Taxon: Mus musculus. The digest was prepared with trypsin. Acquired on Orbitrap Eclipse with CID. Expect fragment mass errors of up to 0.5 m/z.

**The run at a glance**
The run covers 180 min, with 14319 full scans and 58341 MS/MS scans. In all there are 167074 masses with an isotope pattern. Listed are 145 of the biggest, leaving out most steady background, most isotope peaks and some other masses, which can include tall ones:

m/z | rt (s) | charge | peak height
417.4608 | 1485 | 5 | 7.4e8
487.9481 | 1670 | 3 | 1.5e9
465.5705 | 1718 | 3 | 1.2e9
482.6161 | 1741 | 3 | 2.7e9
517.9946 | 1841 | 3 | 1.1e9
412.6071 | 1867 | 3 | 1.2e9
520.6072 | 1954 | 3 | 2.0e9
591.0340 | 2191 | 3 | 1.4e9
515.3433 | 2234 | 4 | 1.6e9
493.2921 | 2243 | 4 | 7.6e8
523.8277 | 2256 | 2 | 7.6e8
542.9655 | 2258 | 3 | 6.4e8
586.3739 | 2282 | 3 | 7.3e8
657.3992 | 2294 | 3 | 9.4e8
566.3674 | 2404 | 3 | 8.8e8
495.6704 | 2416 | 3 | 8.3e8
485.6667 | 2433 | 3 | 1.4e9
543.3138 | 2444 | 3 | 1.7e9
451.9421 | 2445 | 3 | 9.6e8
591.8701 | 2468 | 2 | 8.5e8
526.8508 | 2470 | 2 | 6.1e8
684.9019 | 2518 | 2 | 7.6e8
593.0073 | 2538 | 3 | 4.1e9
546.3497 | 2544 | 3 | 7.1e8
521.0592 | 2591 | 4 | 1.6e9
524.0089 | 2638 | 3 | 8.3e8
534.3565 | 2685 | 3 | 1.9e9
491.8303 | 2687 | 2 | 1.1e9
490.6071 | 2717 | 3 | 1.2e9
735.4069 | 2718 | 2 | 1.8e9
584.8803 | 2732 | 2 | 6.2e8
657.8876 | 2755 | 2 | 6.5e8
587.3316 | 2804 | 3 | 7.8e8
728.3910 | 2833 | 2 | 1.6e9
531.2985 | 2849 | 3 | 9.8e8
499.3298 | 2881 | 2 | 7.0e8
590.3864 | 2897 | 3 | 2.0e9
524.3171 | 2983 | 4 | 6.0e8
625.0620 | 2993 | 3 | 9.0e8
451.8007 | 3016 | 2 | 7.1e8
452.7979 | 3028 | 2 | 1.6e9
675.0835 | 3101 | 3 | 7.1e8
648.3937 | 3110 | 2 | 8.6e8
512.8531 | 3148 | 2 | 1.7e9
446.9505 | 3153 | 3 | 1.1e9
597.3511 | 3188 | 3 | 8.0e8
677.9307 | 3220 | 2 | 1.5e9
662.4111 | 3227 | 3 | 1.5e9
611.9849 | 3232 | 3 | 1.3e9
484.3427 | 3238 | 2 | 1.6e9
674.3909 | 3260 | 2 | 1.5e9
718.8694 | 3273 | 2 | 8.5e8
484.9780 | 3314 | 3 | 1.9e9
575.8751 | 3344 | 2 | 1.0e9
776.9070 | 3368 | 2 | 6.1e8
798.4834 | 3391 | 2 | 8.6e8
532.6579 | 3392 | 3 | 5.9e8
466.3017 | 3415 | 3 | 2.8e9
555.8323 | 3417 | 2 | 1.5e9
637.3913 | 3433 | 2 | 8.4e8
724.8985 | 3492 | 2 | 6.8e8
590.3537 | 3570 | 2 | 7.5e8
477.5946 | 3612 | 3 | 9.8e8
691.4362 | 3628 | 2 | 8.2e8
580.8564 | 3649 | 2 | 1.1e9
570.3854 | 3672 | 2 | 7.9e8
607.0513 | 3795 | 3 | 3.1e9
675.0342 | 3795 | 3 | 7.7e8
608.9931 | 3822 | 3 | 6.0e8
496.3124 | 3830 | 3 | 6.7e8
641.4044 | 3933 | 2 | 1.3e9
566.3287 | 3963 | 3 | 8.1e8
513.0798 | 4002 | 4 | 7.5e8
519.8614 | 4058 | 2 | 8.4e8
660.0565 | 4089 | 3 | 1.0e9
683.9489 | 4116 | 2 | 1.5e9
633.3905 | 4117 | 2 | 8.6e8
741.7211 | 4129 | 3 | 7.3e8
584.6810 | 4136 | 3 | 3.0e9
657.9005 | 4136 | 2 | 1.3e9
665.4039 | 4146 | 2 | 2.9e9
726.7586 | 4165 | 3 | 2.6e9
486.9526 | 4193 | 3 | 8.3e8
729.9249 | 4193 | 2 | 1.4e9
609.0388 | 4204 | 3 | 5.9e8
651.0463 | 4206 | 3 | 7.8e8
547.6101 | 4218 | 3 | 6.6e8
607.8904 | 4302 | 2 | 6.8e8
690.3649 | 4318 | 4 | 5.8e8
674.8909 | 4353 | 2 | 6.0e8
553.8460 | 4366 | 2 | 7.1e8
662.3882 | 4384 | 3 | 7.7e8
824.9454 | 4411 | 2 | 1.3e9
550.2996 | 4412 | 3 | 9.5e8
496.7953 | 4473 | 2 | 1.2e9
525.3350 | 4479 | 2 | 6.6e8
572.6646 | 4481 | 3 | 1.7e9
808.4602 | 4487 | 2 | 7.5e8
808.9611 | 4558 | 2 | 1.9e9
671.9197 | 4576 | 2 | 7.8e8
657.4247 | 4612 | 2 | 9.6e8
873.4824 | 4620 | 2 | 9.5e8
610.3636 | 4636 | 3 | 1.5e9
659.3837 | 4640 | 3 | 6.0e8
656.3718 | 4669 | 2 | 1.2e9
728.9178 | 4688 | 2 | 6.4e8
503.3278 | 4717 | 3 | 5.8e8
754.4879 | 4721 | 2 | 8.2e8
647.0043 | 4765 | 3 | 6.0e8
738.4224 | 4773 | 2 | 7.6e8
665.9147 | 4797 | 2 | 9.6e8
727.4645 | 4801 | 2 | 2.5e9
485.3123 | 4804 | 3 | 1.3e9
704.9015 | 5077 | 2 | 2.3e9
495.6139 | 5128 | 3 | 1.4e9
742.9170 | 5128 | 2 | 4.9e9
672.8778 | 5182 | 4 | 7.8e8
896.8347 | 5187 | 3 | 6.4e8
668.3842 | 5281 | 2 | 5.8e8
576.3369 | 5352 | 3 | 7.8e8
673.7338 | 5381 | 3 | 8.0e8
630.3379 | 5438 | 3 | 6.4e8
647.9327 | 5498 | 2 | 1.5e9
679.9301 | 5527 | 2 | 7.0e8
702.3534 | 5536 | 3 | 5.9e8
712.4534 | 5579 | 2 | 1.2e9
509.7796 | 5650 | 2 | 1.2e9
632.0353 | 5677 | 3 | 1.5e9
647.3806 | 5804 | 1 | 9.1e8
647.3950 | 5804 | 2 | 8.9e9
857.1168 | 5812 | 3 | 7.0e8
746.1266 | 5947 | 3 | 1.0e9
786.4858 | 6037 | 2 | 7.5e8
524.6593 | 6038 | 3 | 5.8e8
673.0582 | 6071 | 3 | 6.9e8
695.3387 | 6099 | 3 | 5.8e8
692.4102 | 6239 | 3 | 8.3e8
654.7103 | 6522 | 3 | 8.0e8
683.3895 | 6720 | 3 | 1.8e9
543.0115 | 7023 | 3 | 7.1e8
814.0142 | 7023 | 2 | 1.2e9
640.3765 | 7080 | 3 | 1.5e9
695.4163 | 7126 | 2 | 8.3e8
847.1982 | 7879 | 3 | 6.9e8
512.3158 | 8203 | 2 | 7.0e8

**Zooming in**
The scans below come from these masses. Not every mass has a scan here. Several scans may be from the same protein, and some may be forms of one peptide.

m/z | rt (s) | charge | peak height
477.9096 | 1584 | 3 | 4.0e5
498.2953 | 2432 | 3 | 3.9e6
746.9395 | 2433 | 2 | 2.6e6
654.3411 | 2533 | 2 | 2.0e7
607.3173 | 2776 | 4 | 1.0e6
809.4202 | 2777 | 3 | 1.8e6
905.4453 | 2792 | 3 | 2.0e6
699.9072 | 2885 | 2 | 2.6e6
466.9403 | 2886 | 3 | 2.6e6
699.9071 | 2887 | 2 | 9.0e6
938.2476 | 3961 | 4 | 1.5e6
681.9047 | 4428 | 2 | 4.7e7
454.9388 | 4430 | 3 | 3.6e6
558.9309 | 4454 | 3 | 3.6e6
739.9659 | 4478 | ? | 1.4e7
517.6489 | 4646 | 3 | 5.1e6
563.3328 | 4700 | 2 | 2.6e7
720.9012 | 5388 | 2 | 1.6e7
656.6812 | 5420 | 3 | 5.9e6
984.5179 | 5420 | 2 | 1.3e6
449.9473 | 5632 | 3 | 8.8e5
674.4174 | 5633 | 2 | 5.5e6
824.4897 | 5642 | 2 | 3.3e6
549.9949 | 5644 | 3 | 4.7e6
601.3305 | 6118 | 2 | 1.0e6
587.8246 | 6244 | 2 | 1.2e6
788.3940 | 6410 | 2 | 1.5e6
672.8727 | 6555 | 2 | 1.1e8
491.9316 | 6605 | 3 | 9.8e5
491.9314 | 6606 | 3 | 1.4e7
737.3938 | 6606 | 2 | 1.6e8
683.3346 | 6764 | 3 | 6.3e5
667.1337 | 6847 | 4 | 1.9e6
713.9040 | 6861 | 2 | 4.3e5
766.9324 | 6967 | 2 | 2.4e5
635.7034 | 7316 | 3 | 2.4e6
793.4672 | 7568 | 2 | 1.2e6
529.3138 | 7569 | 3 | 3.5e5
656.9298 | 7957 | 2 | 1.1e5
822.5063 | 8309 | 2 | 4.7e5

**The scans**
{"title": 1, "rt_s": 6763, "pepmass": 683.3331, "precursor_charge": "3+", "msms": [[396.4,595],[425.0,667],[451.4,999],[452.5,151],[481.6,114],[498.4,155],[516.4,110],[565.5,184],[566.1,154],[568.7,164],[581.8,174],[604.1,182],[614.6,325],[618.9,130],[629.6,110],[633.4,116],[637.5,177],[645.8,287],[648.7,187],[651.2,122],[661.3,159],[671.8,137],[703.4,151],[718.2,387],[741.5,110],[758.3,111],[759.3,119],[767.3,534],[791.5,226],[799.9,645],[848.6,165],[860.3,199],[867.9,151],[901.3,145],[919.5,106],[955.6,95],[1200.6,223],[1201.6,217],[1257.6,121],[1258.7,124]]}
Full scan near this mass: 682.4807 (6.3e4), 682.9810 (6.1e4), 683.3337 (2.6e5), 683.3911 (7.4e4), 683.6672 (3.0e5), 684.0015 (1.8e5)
Peptide matches:
* (+42.01)-AESWQDC(+57.02)PALGPGWK(+304.21) - 99%
Explained peaks: 451.4 [y(1)]; 637.5 [y(2)]; 791.5 [y(4)]; 396.4 [y(4)^2]; 848.6 [y(5)]; 425.0 [y(5)^2]; 481.6 [y(6)^2]; 565.5 [y(8)^2]; 645.8 [y(9)^2]; 703.4 [y(10)^2]; 767.3 [y(11)^2]; 860.3 [y(12)^2]; 759.3 [b(6)]; 919.5 [b(7)]; 1200.6 [b(10)]; 1257.6 [b(11)]; 629.6 [b(11)^2]; 452.5 [y(1) 13C]

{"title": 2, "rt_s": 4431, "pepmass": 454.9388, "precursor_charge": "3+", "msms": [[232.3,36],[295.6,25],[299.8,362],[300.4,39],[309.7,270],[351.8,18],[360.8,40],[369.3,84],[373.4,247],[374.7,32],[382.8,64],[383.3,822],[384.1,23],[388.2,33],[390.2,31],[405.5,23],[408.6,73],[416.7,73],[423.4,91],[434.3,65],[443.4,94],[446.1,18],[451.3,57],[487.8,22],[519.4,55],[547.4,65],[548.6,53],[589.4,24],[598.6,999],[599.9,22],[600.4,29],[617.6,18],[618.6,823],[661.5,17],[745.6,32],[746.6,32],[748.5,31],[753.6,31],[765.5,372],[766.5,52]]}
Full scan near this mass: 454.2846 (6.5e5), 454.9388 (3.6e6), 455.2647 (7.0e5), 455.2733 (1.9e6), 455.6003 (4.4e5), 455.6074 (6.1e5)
Peptide matches:
* (+304.21)-GANAFFK(+304.21) - 95%
Explained peaks: 451.3 [y(1)]; 598.6 [y(2)]; 299.8 [y(2)^2]; 745.6 [y(3)]; 373.4 [y(3)^2]; 547.4 [b(3)]; 618.6 [b(4)]; 309.7 [b(4)^2]; 765.5 [b(5)]; 383.3 [b(5)^2]; 519.4 [a(3)]; 766.5 [b(5) 13C]

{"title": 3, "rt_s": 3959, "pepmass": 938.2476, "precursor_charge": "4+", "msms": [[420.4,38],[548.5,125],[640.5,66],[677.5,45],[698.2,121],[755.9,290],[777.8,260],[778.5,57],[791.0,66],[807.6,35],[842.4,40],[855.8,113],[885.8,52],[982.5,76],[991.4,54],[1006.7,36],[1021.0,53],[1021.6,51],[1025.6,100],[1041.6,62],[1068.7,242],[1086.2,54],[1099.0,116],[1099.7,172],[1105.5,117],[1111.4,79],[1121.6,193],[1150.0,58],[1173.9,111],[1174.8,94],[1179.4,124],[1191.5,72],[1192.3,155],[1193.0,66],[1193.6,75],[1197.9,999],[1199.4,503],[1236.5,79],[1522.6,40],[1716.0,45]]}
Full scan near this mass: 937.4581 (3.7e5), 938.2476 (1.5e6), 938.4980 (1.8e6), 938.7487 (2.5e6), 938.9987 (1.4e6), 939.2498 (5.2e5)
Peptide matches:
* (+304.21)-DQALK(+304.21)DDDAETGLTDGEEK(+304.21)EEPK(+304.21) - 99%
Explained peaks: 677.5 [y(3)]; 777.8 [y(8)^2]; 885.8 [y(10)^2]; 1021.0 [y(13)^2]; 1121.6 [y(15)^2]; 1236.5 [y(17)^2]; 420.4 [b(1)]; 640.5 [b(6)^2]; 698.2 [b(7)^2]; 791.0 [b(9)^2]; 855.8 [b(10)^2]; 991.4 [b(13)^2]; 1041.6 [b(14)^2]; 1099.0 [b(15)^2]; 1192.3 [b(17)^2]; 1025.6 [b(20)^3]; 548.5 [y(2) or b(2)]

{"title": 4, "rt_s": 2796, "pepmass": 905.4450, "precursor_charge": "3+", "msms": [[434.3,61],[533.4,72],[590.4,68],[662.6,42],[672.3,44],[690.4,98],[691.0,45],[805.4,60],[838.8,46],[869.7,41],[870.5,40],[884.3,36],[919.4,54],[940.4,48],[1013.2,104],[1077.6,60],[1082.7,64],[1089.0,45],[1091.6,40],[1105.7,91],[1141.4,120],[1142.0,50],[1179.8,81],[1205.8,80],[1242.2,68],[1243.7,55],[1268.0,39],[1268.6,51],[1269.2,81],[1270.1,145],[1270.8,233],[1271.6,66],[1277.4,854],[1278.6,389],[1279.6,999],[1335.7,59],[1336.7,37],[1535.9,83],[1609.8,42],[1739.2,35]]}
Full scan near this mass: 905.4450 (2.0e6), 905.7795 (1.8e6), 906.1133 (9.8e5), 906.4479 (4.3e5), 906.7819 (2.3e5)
Peptide matches:
* (+304.21)-QEVSGTEQDTETEVSLVSGQ(+0.98)QR as its M+2 isotope - 25%
* (+304.21)-ERDGQNSSQSSPRSFSQEVQR as its M+1 isotope - 20%
* (+304.21)-QEVSGTEQDTETEVSLVSGQQ(+0.98)R as its M+2 isotope - 15%
* (+304.21)-Q(+0.98)EVSGTEQDTETEVSLVSGQQR as its M+2 isotope - 10%
Explained peaks (top candidate): 690.4 [b(10)^2]; 1609.8 [b(12)]; 919.4 [b(14)^2]; 1141.4 [b(19)^2]; 1205.8 [b(20)^2]

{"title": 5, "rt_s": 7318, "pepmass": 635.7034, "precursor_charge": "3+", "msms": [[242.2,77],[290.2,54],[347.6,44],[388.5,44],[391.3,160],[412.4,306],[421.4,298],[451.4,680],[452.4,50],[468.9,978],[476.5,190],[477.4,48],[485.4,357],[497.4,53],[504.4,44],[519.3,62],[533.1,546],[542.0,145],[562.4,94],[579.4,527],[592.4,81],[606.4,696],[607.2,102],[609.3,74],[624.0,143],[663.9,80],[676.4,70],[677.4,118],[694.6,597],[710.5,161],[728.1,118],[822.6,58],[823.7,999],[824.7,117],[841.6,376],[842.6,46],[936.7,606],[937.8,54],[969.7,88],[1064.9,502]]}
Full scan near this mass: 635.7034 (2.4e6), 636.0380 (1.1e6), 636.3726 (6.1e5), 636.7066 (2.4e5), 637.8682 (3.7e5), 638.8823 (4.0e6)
Peptide matches:
* (+304.21)-LEYLLQFDQK(+304.21) - 99%
Explained peaks: 451.4 [y(1)]; 579.4 [y(2)]; 290.2 [y(2)^2]; 694.6 [y(3)]; 841.6 [y(4)]; 421.4 [y(4)^2]; 969.7 [y(5)]; 485.4 [y(5)^2]; 542.0 [y(6)^2]; 710.5 [b(3)]; 823.7 [b(4)]; 412.4 [b(4)^2]; 936.7 [b(5)]; 468.9 [b(5)^2]; 1064.9 [b(6)]; 533.1 [b(6)^2]; 606.4 [b(7)^2]; 663.9 [b(8)^2]; 728.1 [b(9)^2]; 476.5 [y(5)-H2O^2]; 519.3 [a(2)]; 452.4 [y(1) 13C]; 824.7 [b(4) 13C]; 842.6 [y(4) 13C]; 937.8 [b(5) 13C]

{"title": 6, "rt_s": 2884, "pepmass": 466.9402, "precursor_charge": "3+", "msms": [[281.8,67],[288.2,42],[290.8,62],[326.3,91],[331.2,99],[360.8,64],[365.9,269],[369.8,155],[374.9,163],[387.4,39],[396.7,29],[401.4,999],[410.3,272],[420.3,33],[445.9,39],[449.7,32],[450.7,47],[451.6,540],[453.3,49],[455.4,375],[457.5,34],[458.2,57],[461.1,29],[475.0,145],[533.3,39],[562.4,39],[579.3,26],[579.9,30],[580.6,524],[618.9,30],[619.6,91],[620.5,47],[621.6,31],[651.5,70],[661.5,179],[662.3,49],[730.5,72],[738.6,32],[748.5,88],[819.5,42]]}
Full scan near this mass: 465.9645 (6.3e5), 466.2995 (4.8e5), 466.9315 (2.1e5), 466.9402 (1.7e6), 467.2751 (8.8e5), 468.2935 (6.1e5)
Peptide matches:
* (+304.21)-DLQSAEK(+304.21) - 99%
Explained peaks: 451.6 [y(1)]; 580.6 [y(2)]; 651.5 [y(3)]; 326.3 [y(3)^2]; 738.6 [y(4)]; 369.8 [y(4)^2]; 420.3 [b(1)]; 661.5 [b(3)]; 331.2 [b(3)^2]; 748.5 [b(4)]; 374.9 [b(4)^2]; 819.5 [b(5)]; 410.3 [b(5)^2]; 475.0 [b(6)^2]; 562.4 [y(2)-H2O]; 730.5 [b(4)-H2O]; 365.9 [b(4)-H2O^2]; 401.4 [b(5)-H2O^2]; 662.3 [b(3) 13C]

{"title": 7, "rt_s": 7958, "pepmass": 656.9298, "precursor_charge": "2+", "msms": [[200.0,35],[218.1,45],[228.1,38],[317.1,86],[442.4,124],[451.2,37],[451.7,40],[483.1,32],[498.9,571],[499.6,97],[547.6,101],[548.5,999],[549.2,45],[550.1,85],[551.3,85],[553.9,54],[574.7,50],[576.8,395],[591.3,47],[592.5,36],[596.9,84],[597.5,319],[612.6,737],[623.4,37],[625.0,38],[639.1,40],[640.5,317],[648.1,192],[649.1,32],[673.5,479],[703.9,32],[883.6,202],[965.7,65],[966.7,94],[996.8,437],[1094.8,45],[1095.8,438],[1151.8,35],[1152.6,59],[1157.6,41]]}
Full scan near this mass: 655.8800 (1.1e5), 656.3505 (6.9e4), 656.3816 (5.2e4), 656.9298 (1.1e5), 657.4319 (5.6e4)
Peptide matches:
* (+304.21)-VLGVPIIVQA - 99%
Explained peaks: 218.1 [y(2)]; 317.1 [y(3)]; 640.5 [y(6)]; 673.5 [b(4)]; 883.6 [b(6)]; 996.8 [b(7)]; 1095.8 [b(8)]; 623.4 [y(6)-NH3]; 648.1 [precursor-H2O^2]

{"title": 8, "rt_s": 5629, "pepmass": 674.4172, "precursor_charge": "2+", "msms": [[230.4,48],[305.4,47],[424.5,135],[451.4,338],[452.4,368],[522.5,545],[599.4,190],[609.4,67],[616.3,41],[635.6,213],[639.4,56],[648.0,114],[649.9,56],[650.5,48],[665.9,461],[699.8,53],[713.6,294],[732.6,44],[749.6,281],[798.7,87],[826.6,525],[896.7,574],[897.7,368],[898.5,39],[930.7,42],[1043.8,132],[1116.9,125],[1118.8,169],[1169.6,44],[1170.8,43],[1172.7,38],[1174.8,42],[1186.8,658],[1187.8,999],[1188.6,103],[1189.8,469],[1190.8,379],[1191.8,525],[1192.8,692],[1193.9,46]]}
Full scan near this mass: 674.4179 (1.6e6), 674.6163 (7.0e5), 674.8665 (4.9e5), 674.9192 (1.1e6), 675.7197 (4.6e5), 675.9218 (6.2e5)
Peptide matches:
* (+304.21)-FFVGAAK(+304.21) - 98%
Explained peaks: 451.4 [y(1)]; 522.5 [y(2)]; 650.5 [y(4)]; 749.6 [y(5)]; 896.7 [y(6)]; 452.4 [b(1)]; 599.4 [b(2)]; 826.6 [b(5)]; 732.6 [y(5)-NH3]; 424.5 [a(1)]; 798.7 [a(5)]

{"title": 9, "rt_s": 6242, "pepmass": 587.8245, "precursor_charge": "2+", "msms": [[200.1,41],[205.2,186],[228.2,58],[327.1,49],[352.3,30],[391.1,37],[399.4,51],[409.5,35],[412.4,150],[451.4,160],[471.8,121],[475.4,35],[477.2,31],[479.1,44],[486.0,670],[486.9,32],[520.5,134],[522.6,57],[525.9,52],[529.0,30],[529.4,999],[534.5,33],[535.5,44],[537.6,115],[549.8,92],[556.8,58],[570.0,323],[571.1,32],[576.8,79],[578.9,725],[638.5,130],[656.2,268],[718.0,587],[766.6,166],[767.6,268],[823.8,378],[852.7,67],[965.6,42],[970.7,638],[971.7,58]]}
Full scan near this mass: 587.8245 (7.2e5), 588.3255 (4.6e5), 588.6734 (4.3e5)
Peptide matches:
* (+304.21)-GLYQGFSV - 99%
Explained peaks: 205.2 [y(2)]; 352.3 [y(3)]; 409.5 [y(4)]; 537.6 [y(5)]; 475.4 [b(2)]; 638.5 [b(3)]; 766.6 [b(4)]; 823.8 [b(5)]; 970.7 [b(6)]; 520.5 [y(5)-NH3]; 578.9 [precursor-H2O^2]; 971.7 [b(6) 13C]

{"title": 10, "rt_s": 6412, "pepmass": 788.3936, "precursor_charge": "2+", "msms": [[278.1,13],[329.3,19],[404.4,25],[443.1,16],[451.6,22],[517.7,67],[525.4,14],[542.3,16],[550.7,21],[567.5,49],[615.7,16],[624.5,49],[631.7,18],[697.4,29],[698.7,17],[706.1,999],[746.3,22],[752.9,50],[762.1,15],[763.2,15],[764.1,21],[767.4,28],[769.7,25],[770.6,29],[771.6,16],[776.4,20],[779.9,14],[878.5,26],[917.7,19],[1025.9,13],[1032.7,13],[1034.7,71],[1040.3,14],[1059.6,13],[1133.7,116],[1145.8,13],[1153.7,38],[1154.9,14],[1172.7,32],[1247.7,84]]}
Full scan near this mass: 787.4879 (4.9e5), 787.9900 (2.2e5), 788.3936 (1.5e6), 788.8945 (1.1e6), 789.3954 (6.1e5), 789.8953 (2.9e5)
Peptide matches:
* (+304.21)-VLNC(+57.02)NEVNYF - 99%
Explained peaks: 329.3 [y(2)]; 1172.7 [y(9)]; 404.4 [b(1)]; 517.7 [b(2)]; 1034.7 [b(6)]; 1133.7 [b(7)]; 1247.7 [b(8)]; 767.4 [y(6)-H2O]

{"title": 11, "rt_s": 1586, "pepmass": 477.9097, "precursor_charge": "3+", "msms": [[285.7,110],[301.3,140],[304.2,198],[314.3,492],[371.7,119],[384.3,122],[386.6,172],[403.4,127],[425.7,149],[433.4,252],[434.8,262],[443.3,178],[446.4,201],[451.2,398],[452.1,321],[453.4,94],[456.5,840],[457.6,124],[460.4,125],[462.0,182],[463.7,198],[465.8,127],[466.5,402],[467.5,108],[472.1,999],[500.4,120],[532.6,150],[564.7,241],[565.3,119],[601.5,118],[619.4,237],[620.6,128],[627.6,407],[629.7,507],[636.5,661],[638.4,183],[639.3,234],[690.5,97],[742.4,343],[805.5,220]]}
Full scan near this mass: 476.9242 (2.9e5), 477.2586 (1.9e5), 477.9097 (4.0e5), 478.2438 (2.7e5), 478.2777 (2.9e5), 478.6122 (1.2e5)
Peptide matches:
* (+304.21)-LNSAN(+0.98)GHEER - 99%
Explained peaks: 304.2 [y(2)]; 433.4 [y(3)]; 627.6 [y(5)]; 314.3 [y(5)^2]; 742.4 [y(6)]; 371.7 [y(6)^2]; 532.6 [b(2)]; 619.4 [b(3)]; 690.5 [b(4)]; 805.5 [b(5)]; 403.4 [b(5)^2]; 500.4 [b(7)^2]; 629.7 [b(9)^2]; 601.5 [b(3)-H2O]; 472.1 [precursor-H2O^3]; 620.6 [b(3) 13C]

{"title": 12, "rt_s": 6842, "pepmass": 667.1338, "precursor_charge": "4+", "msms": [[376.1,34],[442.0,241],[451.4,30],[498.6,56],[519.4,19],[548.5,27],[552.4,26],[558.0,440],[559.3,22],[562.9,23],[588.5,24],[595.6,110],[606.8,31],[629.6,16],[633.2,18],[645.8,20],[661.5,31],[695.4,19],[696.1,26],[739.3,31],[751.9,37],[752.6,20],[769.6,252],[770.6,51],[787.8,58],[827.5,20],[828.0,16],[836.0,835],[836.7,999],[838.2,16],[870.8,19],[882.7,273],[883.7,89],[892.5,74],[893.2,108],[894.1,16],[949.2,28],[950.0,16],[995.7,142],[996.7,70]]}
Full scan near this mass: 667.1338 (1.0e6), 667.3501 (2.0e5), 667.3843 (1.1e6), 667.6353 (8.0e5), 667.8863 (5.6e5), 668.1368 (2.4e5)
Peptide matches:
* (+304.21)-TLSYLLPAIVHINHQPFLER - 99%
Explained peaks: 661.5 [y(5)]; 787.8 [y(13)^2]; 836.0 [y(14)^2]; 558.0 [y(14)^3]; 892.5 [y(15)^2]; 595.6 [y(15)^3]; 949.2 [y(16)^2]; 519.4 [b(2)]; 769.6 [b(4)]; 882.7 [b(5)]; 442.0 [b(5)^2]; 995.7 [b(6)]; 588.5 [b(3)-H2O]; 770.6 [b(4) 13C]; 883.7 [b(5) 13C]; 996.7 [b(6) 13C]

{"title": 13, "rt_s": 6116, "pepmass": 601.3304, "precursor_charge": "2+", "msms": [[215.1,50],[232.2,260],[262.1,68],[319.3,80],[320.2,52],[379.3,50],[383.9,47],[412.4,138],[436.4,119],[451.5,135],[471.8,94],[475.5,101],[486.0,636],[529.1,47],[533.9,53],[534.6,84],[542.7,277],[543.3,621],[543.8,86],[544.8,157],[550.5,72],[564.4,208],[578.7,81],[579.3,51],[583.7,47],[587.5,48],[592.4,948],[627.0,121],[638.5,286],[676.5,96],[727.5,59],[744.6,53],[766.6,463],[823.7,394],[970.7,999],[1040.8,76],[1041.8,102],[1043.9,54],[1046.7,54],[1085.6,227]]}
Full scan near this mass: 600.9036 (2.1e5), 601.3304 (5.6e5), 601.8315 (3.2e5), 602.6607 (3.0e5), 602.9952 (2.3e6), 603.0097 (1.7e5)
Peptide matches:
* (+304.21)-GLYQGFNV - 99%
Explained peaks: 232.2 [y(2)]; 379.3 [y(3)]; 436.4 [y(4)]; 564.4 [y(5)]; 727.5 [y(6)]; 475.5 [b(2)]; 638.5 [b(3)]; 766.6 [b(4)]; 823.7 [b(5)]; 970.7 [b(6)]; 215.1 [y(2)-NH3]; 592.4 [precursor-H2O^2]

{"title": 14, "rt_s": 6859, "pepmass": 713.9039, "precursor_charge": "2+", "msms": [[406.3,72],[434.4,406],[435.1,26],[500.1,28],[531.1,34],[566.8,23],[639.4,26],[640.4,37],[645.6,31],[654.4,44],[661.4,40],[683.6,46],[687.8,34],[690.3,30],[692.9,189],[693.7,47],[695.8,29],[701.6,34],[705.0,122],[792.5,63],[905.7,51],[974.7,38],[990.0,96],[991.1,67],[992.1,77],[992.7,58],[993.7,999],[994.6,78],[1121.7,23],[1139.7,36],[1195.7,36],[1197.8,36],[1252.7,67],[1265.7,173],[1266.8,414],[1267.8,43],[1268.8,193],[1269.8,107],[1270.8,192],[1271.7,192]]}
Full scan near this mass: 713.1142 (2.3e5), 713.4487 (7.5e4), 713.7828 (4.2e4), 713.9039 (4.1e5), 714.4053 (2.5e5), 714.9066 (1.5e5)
Peptide matches:
* (+304.21)-EPGGFLSFLR - 99%
Explained peaks: 993.7 [y(9)]; 434.4 [b(1)]; 645.6 [b(4)]; 792.5 [b(5)]; 905.7 [b(6)]; 992.7 [b(7)]; 1139.7 [b(8)]; 1252.7 [b(9)]; 974.7 [b(7)-H2O]; 1121.7 [b(8)-H2O]; 406.3 [a(1)]; 705.0 [precursor-H2O^2]; 994.6 [y(9) 13C]

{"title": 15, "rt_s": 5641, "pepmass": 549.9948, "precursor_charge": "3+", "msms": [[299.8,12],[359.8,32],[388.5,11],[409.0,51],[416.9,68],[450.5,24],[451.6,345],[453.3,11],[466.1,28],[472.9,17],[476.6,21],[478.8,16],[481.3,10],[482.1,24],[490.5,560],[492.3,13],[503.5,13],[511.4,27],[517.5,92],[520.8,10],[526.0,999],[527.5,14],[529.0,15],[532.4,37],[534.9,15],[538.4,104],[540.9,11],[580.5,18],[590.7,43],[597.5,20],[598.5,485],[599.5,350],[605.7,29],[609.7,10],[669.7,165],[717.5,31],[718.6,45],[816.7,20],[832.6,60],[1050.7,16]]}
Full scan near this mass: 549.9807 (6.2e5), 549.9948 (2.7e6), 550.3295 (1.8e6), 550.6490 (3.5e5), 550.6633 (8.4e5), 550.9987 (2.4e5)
Peptide matches:
* (+304.21)-TQALNFAFK(+304.21) - 99%
Explained peaks: 451.6 [y(1)]; 598.5 [y(2)]; 669.7 [y(3)]; 816.7 [y(4)]; 409.0 [y(4)^2]; 466.1 [y(5)^2]; 605.7 [b(3)]; 718.6 [b(4)]; 359.8 [b(4)^2]; 832.6 [b(5)]; 416.9 [b(5)^2]; 490.5 [b(6)^2]; 1050.7 [b(7)]; 526.0 [b(7)^2]

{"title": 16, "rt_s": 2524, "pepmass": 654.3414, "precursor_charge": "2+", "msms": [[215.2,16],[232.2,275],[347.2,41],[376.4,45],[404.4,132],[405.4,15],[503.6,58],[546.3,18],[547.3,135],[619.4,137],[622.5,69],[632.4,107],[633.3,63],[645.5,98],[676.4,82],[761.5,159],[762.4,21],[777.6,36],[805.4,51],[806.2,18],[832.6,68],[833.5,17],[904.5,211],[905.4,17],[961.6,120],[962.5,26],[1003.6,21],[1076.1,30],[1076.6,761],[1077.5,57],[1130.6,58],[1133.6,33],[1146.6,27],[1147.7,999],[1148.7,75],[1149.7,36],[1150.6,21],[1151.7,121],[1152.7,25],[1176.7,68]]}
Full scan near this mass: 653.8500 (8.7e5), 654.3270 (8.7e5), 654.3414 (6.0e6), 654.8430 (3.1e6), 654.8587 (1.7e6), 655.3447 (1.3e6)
Peptide matches:
* (+304.21)-ELEQEAER - 85%
Explained peaks: 632.4 [y(5)]; 761.5 [y(6)]; 547.3 [b(2)]; 676.4 [b(3)]; 1133.6 [b(7)]; 645.5 [precursor-H2O^2]; 762.4 [y(6) 13C]

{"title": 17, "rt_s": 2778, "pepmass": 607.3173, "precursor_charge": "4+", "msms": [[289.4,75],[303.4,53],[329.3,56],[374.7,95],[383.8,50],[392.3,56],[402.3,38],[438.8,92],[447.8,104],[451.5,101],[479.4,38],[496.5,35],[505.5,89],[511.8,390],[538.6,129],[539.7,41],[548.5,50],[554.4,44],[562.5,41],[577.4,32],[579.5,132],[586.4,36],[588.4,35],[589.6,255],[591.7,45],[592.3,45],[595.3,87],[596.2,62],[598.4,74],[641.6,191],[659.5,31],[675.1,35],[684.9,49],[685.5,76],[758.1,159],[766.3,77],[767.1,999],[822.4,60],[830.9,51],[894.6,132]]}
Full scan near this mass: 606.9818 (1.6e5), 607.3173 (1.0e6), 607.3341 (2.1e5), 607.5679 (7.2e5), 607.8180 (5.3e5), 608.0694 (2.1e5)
Peptide matches:
* (+304.21)-EATC(+57.02)QPSGTRPEDIEK(+304.21) - 90%
Explained peaks: 451.5 [y(1)]; 675.1 [y(9)^2]; 767.1 [y(11)^2]; 511.8 [y(11)^3]; 641.6 [y(14)^3]; 505.5 [b(2)]; 894.6 [b(5)]; 447.8 [b(5)^2]; 562.5 [y(2)-H2O]; 758.1 [y(11)-H2O^2]; 588.4 [b(3)-H2O]

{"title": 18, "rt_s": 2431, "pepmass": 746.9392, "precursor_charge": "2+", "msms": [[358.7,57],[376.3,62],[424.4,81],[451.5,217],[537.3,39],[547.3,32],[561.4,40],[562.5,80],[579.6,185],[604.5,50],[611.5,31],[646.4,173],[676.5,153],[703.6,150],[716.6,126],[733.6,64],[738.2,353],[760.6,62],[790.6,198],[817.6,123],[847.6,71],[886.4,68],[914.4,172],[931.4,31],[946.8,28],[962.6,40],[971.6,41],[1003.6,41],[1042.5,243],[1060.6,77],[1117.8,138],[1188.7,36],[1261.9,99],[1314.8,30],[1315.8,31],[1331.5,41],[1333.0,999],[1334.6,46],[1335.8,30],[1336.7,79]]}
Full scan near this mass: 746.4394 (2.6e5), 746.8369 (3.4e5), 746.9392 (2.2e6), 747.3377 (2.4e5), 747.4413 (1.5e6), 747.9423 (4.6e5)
Peptide matches:
* (+304.21)-AGGGGVGGPGAK(+304.21) - 99%
Explained peaks: 451.5 [y(1)]; 579.6 [y(3)]; 676.5 [y(4)]; 733.6 [y(5)]; 790.6 [y(6)]; 946.8 [y(8)]; 1003.6 [y(9)]; 1060.6 [y(10)]; 1117.8 [y(11)]; 376.3 [b(1)]; 547.3 [b(4)]; 604.5 [b(5)]; 703.6 [b(6)]; 760.6 [b(7)]; 817.6 [b(8)]; 914.4 [b(9)]; 971.6 [b(10)]; 1042.5 [b(11)]; 561.4 [y(3)-H2O]; 562.5 [y(3)-NH3]; 716.6 [y(5)-NH3]; 738.2 [precursor-H2O^2]

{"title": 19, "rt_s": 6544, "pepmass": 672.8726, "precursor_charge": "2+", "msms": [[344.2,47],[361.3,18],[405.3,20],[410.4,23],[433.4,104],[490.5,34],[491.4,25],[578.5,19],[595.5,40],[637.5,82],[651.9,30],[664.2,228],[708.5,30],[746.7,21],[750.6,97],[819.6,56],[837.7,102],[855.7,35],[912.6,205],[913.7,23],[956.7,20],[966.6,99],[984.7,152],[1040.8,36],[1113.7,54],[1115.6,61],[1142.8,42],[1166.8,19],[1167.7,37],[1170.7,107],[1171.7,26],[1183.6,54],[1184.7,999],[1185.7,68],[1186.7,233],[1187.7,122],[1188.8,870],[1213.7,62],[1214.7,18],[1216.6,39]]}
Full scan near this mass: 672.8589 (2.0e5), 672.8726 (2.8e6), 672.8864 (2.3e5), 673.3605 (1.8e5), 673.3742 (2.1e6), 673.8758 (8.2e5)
Peptide matches:
* (+304.21)-QGFLSFWR - 99%
Explained peaks: 361.3 [y(2)]; 595.5 [y(4)]; 708.5 [y(5)]; 855.7 [y(6)]; 912.6 [y(7)]; 433.4 [b(1)]; 490.5 [b(2)]; 637.5 [b(3)]; 750.6 [b(4)]; 837.7 [b(5)]; 984.7 [b(6)]; 1170.7 [b(7)]; 344.2 [y(2)-NH3]; 819.6 [b(5)-H2O]; 966.6 [b(6)-H2O]; 1142.8 [a(7)]; 664.2 [precursor-H2O^2]; 913.7 [y(7) 13C]; 1171.7 [b(7) 13C]

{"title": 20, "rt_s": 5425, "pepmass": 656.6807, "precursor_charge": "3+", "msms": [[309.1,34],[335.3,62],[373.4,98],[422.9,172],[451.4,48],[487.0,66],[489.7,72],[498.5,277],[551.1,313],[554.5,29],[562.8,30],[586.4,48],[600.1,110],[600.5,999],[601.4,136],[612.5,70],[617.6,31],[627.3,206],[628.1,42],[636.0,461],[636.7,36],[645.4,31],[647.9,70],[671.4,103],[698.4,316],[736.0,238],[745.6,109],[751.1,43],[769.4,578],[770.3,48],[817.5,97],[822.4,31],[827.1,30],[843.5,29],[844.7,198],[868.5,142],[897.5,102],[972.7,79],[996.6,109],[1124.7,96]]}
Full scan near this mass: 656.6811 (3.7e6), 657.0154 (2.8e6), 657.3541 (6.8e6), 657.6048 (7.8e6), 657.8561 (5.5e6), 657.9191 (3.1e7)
Peptide matches:
* (+304.21)-LAQQVQQVAAEYC(+57.02)R - 99%
Explained peaks: 335.3 [y(2)]; 498.5 [y(3)]; 627.3 [y(4)]; 698.4 [y(5)]; 769.4 [y(6)]; 868.5 [y(7)]; 996.6 [y(8)]; 1124.7 [y(9)]; 562.8 [y(9)^2]; 612.5 [y(10)^2]; 617.6 [b(3)]; 745.6 [b(4)]; 373.4 [b(4)^2]; 844.7 [b(5)]; 422.9 [b(5)^2]; 972.7 [b(6)]; 551.1 [b(7)^2]; 600.5 [b(8)^2]; 636.0 [b(9)^2]; 671.4 [b(10)^2]; 736.0 [b(11)^2]; 817.5 [b(12)^2]; 897.5 [b(13)^2]; 628.1 [y(4) 13C]; 770.3 [y(6) 13C]

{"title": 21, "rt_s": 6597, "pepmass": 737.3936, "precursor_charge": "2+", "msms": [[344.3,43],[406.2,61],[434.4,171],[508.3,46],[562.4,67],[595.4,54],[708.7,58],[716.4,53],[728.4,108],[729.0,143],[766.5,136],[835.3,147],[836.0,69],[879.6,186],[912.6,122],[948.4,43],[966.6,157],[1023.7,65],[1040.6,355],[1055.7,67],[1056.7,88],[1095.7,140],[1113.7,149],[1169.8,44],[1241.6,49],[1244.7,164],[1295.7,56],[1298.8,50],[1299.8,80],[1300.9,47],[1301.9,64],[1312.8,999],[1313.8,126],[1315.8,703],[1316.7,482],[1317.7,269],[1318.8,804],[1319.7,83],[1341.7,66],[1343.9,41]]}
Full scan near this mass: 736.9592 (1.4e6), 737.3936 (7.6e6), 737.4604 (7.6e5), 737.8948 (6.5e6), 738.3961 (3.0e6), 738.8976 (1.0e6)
Against scan 19, the neutral mass is about 129.04 Da heavier. The peaks in common include scan 19's y(4) and y(7). Moved by the same mass: that scan's b(1) to 562.4 (b(2) here), b(3) to 766.5 (b(4) here), b(4) to 879.6 (b(5) here), b(5) to 966.6 (b(6) here), b(6) to 1113.7 (b(7) here).
Peptide matches:
* (+304.21)-EQGFLSFWR - 99%
Explained peaks: 508.3 [y(3)]; 595.4 [y(4)]; 912.6 [y(7)]; 1040.6 [y(8)]; 434.4 [b(1)]; 562.4 [b(2)]; 766.5 [b(4)]; 879.6 [b(5)]; 966.6 [b(6)]; 1113.7 [b(7)]; 1299.8 [b(8)]; 344.3 [y(2)-NH3]; 1023.7 [y(8)-NH3]; 1095.7 [b(7)-H2O]; 406.2 [a(1)]; 728.4 [precursor-H2O^2]; 1300.9 [b(8) 13C]

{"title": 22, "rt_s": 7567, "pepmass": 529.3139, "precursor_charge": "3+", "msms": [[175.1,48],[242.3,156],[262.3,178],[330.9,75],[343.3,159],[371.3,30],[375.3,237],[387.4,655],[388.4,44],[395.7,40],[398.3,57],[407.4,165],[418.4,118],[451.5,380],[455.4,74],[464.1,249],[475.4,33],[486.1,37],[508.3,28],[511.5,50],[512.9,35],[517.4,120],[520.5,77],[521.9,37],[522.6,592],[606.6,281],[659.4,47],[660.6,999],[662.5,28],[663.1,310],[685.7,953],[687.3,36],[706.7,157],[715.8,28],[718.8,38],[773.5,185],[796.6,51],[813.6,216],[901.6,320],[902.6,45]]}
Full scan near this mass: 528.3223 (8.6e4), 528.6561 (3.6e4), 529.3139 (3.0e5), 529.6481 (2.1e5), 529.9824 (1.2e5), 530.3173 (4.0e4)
Peptide matches:
* (+304.21)-LLELQYFISR - 99%
Explained peaks: 175.1 [y(1)]; 262.3 [y(2)]; 375.3 [y(3)]; 522.6 [y(4)]; 685.7 [y(5)]; 343.3 [y(5)^2]; 813.6 [y(6)]; 407.4 [y(6)^2]; 464.1 [y(7)^2]; 418.4 [b(1)]; 660.6 [b(3)]; 773.5 [b(4)]; 387.4 [b(4)^2]; 901.6 [b(5)]; 451.5 [b(5)^2]; 606.6 [b(7)^2]; 663.1 [b(8)^2]; 706.7 [b(9)^2]; 796.6 [y(6)-NH3]; 398.3 [y(6)-H2O^2]; 902.6 [b(5) 13C]

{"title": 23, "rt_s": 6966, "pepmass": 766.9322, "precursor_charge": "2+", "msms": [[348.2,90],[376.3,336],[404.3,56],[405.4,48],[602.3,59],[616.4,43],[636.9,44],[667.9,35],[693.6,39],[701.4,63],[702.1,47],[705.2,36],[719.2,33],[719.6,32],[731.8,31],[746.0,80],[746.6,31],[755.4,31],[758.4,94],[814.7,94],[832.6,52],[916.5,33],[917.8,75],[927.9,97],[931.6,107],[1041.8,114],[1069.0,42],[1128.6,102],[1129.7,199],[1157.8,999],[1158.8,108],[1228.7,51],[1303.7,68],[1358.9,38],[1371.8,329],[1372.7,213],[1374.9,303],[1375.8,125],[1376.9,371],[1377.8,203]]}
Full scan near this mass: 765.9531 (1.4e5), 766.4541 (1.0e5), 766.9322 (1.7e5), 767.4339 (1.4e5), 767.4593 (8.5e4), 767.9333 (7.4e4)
Peptide matches:
* (+304.21)-APEVILNWMR - 99%
Explained peaks: 719.6 [y(5)]; 832.6 [y(6)]; 931.6 [y(7)]; 1157.8 [y(9)]; 376.3 [b(1)]; 602.3 [b(3)]; 814.7 [b(5)]; 927.9 [b(6)]; 1041.8 [b(7)]; 1358.9 [b(9)]; 1158.8 [y(9) 13C]

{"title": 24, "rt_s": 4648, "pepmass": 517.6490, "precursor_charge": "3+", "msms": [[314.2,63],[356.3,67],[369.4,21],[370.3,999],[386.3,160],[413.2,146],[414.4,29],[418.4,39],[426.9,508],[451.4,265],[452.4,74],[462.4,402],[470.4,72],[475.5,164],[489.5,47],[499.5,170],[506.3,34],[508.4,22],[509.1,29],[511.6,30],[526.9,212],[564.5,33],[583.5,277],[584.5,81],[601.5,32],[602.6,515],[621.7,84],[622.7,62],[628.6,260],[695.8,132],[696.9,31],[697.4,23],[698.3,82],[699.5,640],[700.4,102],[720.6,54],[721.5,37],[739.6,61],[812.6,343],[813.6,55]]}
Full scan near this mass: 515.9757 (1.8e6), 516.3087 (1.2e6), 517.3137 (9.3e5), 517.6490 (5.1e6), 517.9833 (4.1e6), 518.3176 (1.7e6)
Peptide matches:
* (+304.21)-LALHLAEIPNR - 99%
Explained peaks: 386.3 [y(3)]; 499.5 [y(4)]; 628.6 [y(5)]; 699.5 [y(6)]; 812.6 [y(7)]; 475.5 [y(8)^2]; 418.4 [b(1)]; 489.5 [b(2)]; 602.6 [b(3)]; 739.6 [b(4)]; 370.3 [b(4)^2]; 426.9 [b(5)^2]; 462.4 [b(6)^2]; 526.9 [b(7)^2]; 583.5 [b(8)^2]; 700.4 [y(6) 13C]; 813.6 [y(7) 13C]

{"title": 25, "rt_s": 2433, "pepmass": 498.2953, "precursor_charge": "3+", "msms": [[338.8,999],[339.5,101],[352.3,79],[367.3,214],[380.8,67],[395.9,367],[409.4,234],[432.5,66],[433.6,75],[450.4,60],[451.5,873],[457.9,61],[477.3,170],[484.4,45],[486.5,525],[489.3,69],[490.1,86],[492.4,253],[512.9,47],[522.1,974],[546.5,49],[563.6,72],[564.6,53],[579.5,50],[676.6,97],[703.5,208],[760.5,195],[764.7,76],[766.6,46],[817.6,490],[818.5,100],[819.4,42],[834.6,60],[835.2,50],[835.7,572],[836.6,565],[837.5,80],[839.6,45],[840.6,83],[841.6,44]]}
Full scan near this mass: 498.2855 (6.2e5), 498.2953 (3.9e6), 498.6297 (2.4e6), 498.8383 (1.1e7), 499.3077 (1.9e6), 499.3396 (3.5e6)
The same neutral mass as scan 18, at another charge and at about the same time. The peaks in common include that scan's b(6), b(7), b(8), y(1), y(3) and y(4).
Peptide matches:
* (+304.21)-AGGGGVGGPGAK(+304.21) - 99%
Explained peaks: 451.5 [y(1)]; 579.5 [y(3)]; 676.6 [y(4)]; 338.8 [y(4)^2]; 367.3 [y(5)^2]; 395.9 [y(6)^2]; 703.5 [b(6)]; 352.3 [b(6)^2]; 760.5 [b(7)]; 380.8 [b(7)^2]; 817.6 [b(8)]; 409.4 [b(8)^2]; 457.9 [b(9)^2]; 486.5 [b(10)^2]; 522.1 [b(11)^2]; 477.3 [b(10)-H2O^2]; 492.4 [precursor-H2O^3]; 818.5 [b(8) 13C]

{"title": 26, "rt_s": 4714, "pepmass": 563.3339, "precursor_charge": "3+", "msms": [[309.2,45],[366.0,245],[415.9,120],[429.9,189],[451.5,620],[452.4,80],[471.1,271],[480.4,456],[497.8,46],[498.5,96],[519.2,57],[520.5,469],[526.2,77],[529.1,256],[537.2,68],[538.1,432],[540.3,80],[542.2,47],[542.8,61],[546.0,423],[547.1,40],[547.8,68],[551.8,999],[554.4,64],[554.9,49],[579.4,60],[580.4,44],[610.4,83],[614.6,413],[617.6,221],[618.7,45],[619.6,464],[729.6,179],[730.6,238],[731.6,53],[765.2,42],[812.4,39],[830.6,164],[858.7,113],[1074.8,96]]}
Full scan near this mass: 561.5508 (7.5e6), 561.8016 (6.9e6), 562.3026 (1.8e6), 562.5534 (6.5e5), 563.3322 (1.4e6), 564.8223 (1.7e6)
Peptide matches:
* (+304.21)-LQALQTDYK(+304.21) - 99%
Explained peaks: 451.5 [y(1)]; 614.6 [y(2)]; 729.6 [y(3)]; 830.6 [y(4)]; 415.9 [y(4)^2]; 617.6 [b(3)]; 730.6 [b(4)]; 366.0 [b(4)^2]; 858.7 [b(5)]; 429.9 [b(5)^2]; 1074.8 [b(7)]; 538.1 [b(7)^2]; 619.6 [b(8)^2]; 471.1 [y(5)-H2O^2]; 529.1 [b(7)-H2O^2]; 452.4 [y(1) 13C]; 618.7 [b(3) 13C]; 731.6 [b(4) 13C]

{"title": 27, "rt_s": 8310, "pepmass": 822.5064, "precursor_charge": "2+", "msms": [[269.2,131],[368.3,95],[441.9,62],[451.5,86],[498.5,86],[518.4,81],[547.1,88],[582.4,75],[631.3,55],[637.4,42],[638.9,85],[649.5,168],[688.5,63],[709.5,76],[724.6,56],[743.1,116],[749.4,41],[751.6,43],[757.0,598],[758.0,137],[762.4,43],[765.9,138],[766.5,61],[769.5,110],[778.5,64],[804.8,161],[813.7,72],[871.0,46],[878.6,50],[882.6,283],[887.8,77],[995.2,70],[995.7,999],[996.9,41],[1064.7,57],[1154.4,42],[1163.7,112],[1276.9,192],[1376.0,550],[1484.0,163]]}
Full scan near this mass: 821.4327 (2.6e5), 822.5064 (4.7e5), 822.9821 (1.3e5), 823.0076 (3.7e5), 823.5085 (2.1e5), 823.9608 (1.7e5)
Compared with scan 12, this peptide measures about 1021.51 Da lighter. The peaks in common include that scan's b(4), b(5) and b(6).
Peptide matches:
* (+304.21)-TLSYLLPAIVHI - 99%
Explained peaks: 269.2 [y(2)]; 368.3 [y(3)]; 649.5 [y(6)]; 769.5 [b(4)]; 882.6 [b(5)]; 995.7 [b(6)]; 1163.7 [b(8)]; 1276.9 [b(9)]; 1376.0 [b(10)]; 757.0 [b(11)^2]; 751.6 [b(4)-H2O]; 1064.7 [a(7)]; 813.7 [precursor-H2O^2]; 996.9 [b(6) 13C]

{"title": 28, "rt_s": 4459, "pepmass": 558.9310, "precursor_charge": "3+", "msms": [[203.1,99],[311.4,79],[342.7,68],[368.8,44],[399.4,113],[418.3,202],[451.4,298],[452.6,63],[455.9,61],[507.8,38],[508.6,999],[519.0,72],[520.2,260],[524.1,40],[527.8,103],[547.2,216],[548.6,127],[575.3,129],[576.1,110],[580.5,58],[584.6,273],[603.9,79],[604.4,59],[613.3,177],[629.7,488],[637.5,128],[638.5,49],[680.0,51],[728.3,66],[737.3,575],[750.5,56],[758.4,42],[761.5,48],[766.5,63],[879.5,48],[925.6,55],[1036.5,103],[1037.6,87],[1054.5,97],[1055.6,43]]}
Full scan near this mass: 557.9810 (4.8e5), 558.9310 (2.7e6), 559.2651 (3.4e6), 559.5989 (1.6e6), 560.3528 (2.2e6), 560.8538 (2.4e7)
Peptide matches:
* (+42.01)-C(+57.02)NTPTYC(+57.02)DLGK(+304.21) - 99%
Explained peaks: 451.4 [y(1)]; 508.6 [y(2)]; 311.4 [y(3)^2]; 368.8 [y(4)^2]; 629.7 [y(8)^2]; 680.0 [y(9)^2]; 737.3 [y(10)^2]; 203.1 [b(1)]; 418.3 [b(3)]; 1054.5 [b(8)]; 527.8 [b(8)^2]; 584.6 [b(9)^2]; 879.5 [y(5)-NH3]; 761.5 [b(6)-H2O]; 1036.5 [b(8)-H2O]; 519.0 [b(8)-H2O^2]; 575.3 [b(9)-H2O^2]; 603.9 [b(10)-H2O^2]; 452.6 [y(1) 13C]; 1055.6 [b(8) 13C]

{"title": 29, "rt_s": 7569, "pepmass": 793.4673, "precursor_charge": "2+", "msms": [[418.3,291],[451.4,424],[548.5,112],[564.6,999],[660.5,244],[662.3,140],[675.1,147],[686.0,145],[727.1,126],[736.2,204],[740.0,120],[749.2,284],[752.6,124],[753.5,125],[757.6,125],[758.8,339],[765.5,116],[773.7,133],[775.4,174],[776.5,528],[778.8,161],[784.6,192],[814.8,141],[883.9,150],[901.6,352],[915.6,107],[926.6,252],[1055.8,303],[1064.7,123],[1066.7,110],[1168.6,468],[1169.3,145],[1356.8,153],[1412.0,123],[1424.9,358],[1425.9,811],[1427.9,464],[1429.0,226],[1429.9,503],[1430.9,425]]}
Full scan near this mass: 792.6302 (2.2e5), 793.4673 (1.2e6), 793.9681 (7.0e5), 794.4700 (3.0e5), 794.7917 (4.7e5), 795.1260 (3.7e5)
Same neutral mass as scan 22, at another charge and at about the same time. The peaks in common include that scan's b(1), b(3), b(4) and b(5).
Peptide matches:
* (+304.21)-LLELQYFISR - 99%
Explained peaks: 926.6 [y(7)]; 1055.8 [y(8)]; 1168.6 [y(9)]; 418.3 [b(1)]; 660.5 [b(3)]; 773.7 [b(4)]; 901.6 [b(5)]; 1064.7 [b(6)]; 1412.0 [b(9)]; 784.6 [precursor-H2O^2]

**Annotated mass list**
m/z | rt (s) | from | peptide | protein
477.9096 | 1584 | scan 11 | (+304.21)-LNSAN(+0.98)GHEER | Rbm39
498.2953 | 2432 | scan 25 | (+304.21)-AGGGGVGGPGAK(+304.21) | Serbp1
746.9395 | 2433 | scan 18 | (+304.21)-AGGGGVGGPGAK(+304.21) | Serbp1
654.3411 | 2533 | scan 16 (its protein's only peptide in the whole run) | (+304.21)-ELEQEAER | Ofd1 (or a close relative) (rests on one peptide)
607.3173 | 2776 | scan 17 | (+304.21)-EATC(+57.02)QPSGTRPEDIEK(+304.21) | Mapt
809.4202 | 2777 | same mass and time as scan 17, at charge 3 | (+304.21)-EATC(+57.02)QPSGTRPEDIEK(+304.21) | Mapt
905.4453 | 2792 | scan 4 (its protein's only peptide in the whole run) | (+304.21)-QEVSGTEQDTETEVSLVSGQ(+0.98)QR as its M+2 isotope (only a guess) | Ank1, if the peptide is right (rests on one peptide)
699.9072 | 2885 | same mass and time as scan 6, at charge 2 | (+304.21)-DLQSAEK(+304.21) | Syt1
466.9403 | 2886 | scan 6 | (+304.21)-DLQSAEK(+304.21) | Syt1
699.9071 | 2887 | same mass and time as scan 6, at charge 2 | (+304.21)-DLQSAEK(+304.21) | Syt1
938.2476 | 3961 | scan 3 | (+304.21)-DQALK(+304.21)DDDAETGLTDGEEK(+304.21)EEPK(+304.21) | Syt1
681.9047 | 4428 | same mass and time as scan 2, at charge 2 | (+304.21)-GANAFFK(+304.21) | Slc25a4
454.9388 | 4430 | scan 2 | (+304.21)-GANAFFK(+304.21) | Slc25a4
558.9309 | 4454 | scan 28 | (+42.01)-C(+57.02)NTPTYC(+57.02)DLGK(+304.21) | Vdac3
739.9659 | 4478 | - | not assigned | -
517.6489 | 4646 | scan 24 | (+304.21)-LALHLAEIPNR | Mapda
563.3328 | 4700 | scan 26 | (+304.21)-LQALQTDYK(+304.21) | Fyco1
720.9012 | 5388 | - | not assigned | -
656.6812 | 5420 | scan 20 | (+304.21)-LAQQVQQVAAEYC(+57.02)R | Ddx5
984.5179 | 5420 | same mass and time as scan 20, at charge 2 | (+304.21)-LAQQVQQVAAEYC(+57.02)R | Ddx5
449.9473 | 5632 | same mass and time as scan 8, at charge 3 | (+304.21)-FFVGAAK(+304.21) | Faim
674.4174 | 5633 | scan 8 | (+304.21)-FFVGAAK(+304.21) | Faim
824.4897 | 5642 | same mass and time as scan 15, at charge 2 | (+304.21)-TQALNFAFK(+304.21) | Slc25a4 (or a close relative)
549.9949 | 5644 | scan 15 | (+304.21)-TQALNFAFK(+304.21) | Slc25a4 (or a close relative)
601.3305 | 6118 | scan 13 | (+304.21)-GLYQGFNV | Slc25a5
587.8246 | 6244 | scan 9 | (+304.21)-GLYQGFSV | Slc25a4
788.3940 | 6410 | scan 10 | (+304.21)-VLNC(+57.02)NEVNYF | Mapda
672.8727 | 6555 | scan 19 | (+304.21)-QGFLSFWR | Slc25a4
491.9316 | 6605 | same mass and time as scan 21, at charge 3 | (+304.21)-EQGFLSFWR | Slc25a4
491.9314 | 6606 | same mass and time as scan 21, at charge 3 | (+304.21)-EQGFLSFWR | Slc25a4
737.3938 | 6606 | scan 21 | (+304.21)-EQGFLSFWR | Slc25a4
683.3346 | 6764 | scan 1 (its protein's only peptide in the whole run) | (+42.01)-AESWQDC(+57.02)PALGPGWK(+304.21) | Mbd1 (rests on one peptide)
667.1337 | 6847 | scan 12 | (+304.21)-TLSYLLPAIVHINHQPFLER | Ddx5
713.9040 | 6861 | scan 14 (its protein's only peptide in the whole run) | (+304.21)-EPGGFLSFLR | Ank1 (rests on one peptide)
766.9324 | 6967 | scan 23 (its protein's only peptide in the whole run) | (+304.21)-APEVILNWMR | Mapk12 (rests on one peptide)
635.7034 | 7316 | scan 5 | (+304.21)-LEYLLQFDQK(+304.21) | Fyco1
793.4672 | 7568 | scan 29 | (+304.21)-LLELQYFISR | Glg1
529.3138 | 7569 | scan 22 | (+304.21)-LLELQYFISR | Glg1
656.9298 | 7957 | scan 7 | (+304.21)-VLGVPIIVQA | Rbm39
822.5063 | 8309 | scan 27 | (+304.21)-TLSYLLPAIVHI | Ddx5

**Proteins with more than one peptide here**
- Scans 2, 9, 15, 19 and 21: 5 peptides of ADP/ATP translocase 1 (Slc25a4, P48962). These scans cover residues 64-72, 84-92, 172-179 and 266-272 of its 298 residues. 1 of the peptides could also come from a close relative.
- Scans 3 and 6: 2 peptides of Synaptotagmin-1 (Syt1, P46096). These scans cover residues 115-137 and 261-267 of its 421 residues.
- Scans 5 and 26: 2 peptides of FYVE and coiled-coil domain-containing protein 1 (Fyco1, Q8VDC1). These scans cover residues 49-58 and 603-611 of its 1437 residues.
- Scans 7 and 11: 2 peptides of RNA-binding protein 39 (Rbm39, Q8VH51). These scans cover residues 22-31 and 218-227 of its 530 residues.
- Scans 10 and 24: 2 peptides of N6-Methyl-AMP deaminase (Mapda, Q80SY6). These scans cover residues 204-214 and 351-360 of its 360 residues.
- Scans 12, 20 and 27: 3 peptides of Probable ATP-dependent RNA helicase DDX5 (Ddx5, Q61656). These scans cover residues 145-164 and 179-192 of its 614 residues.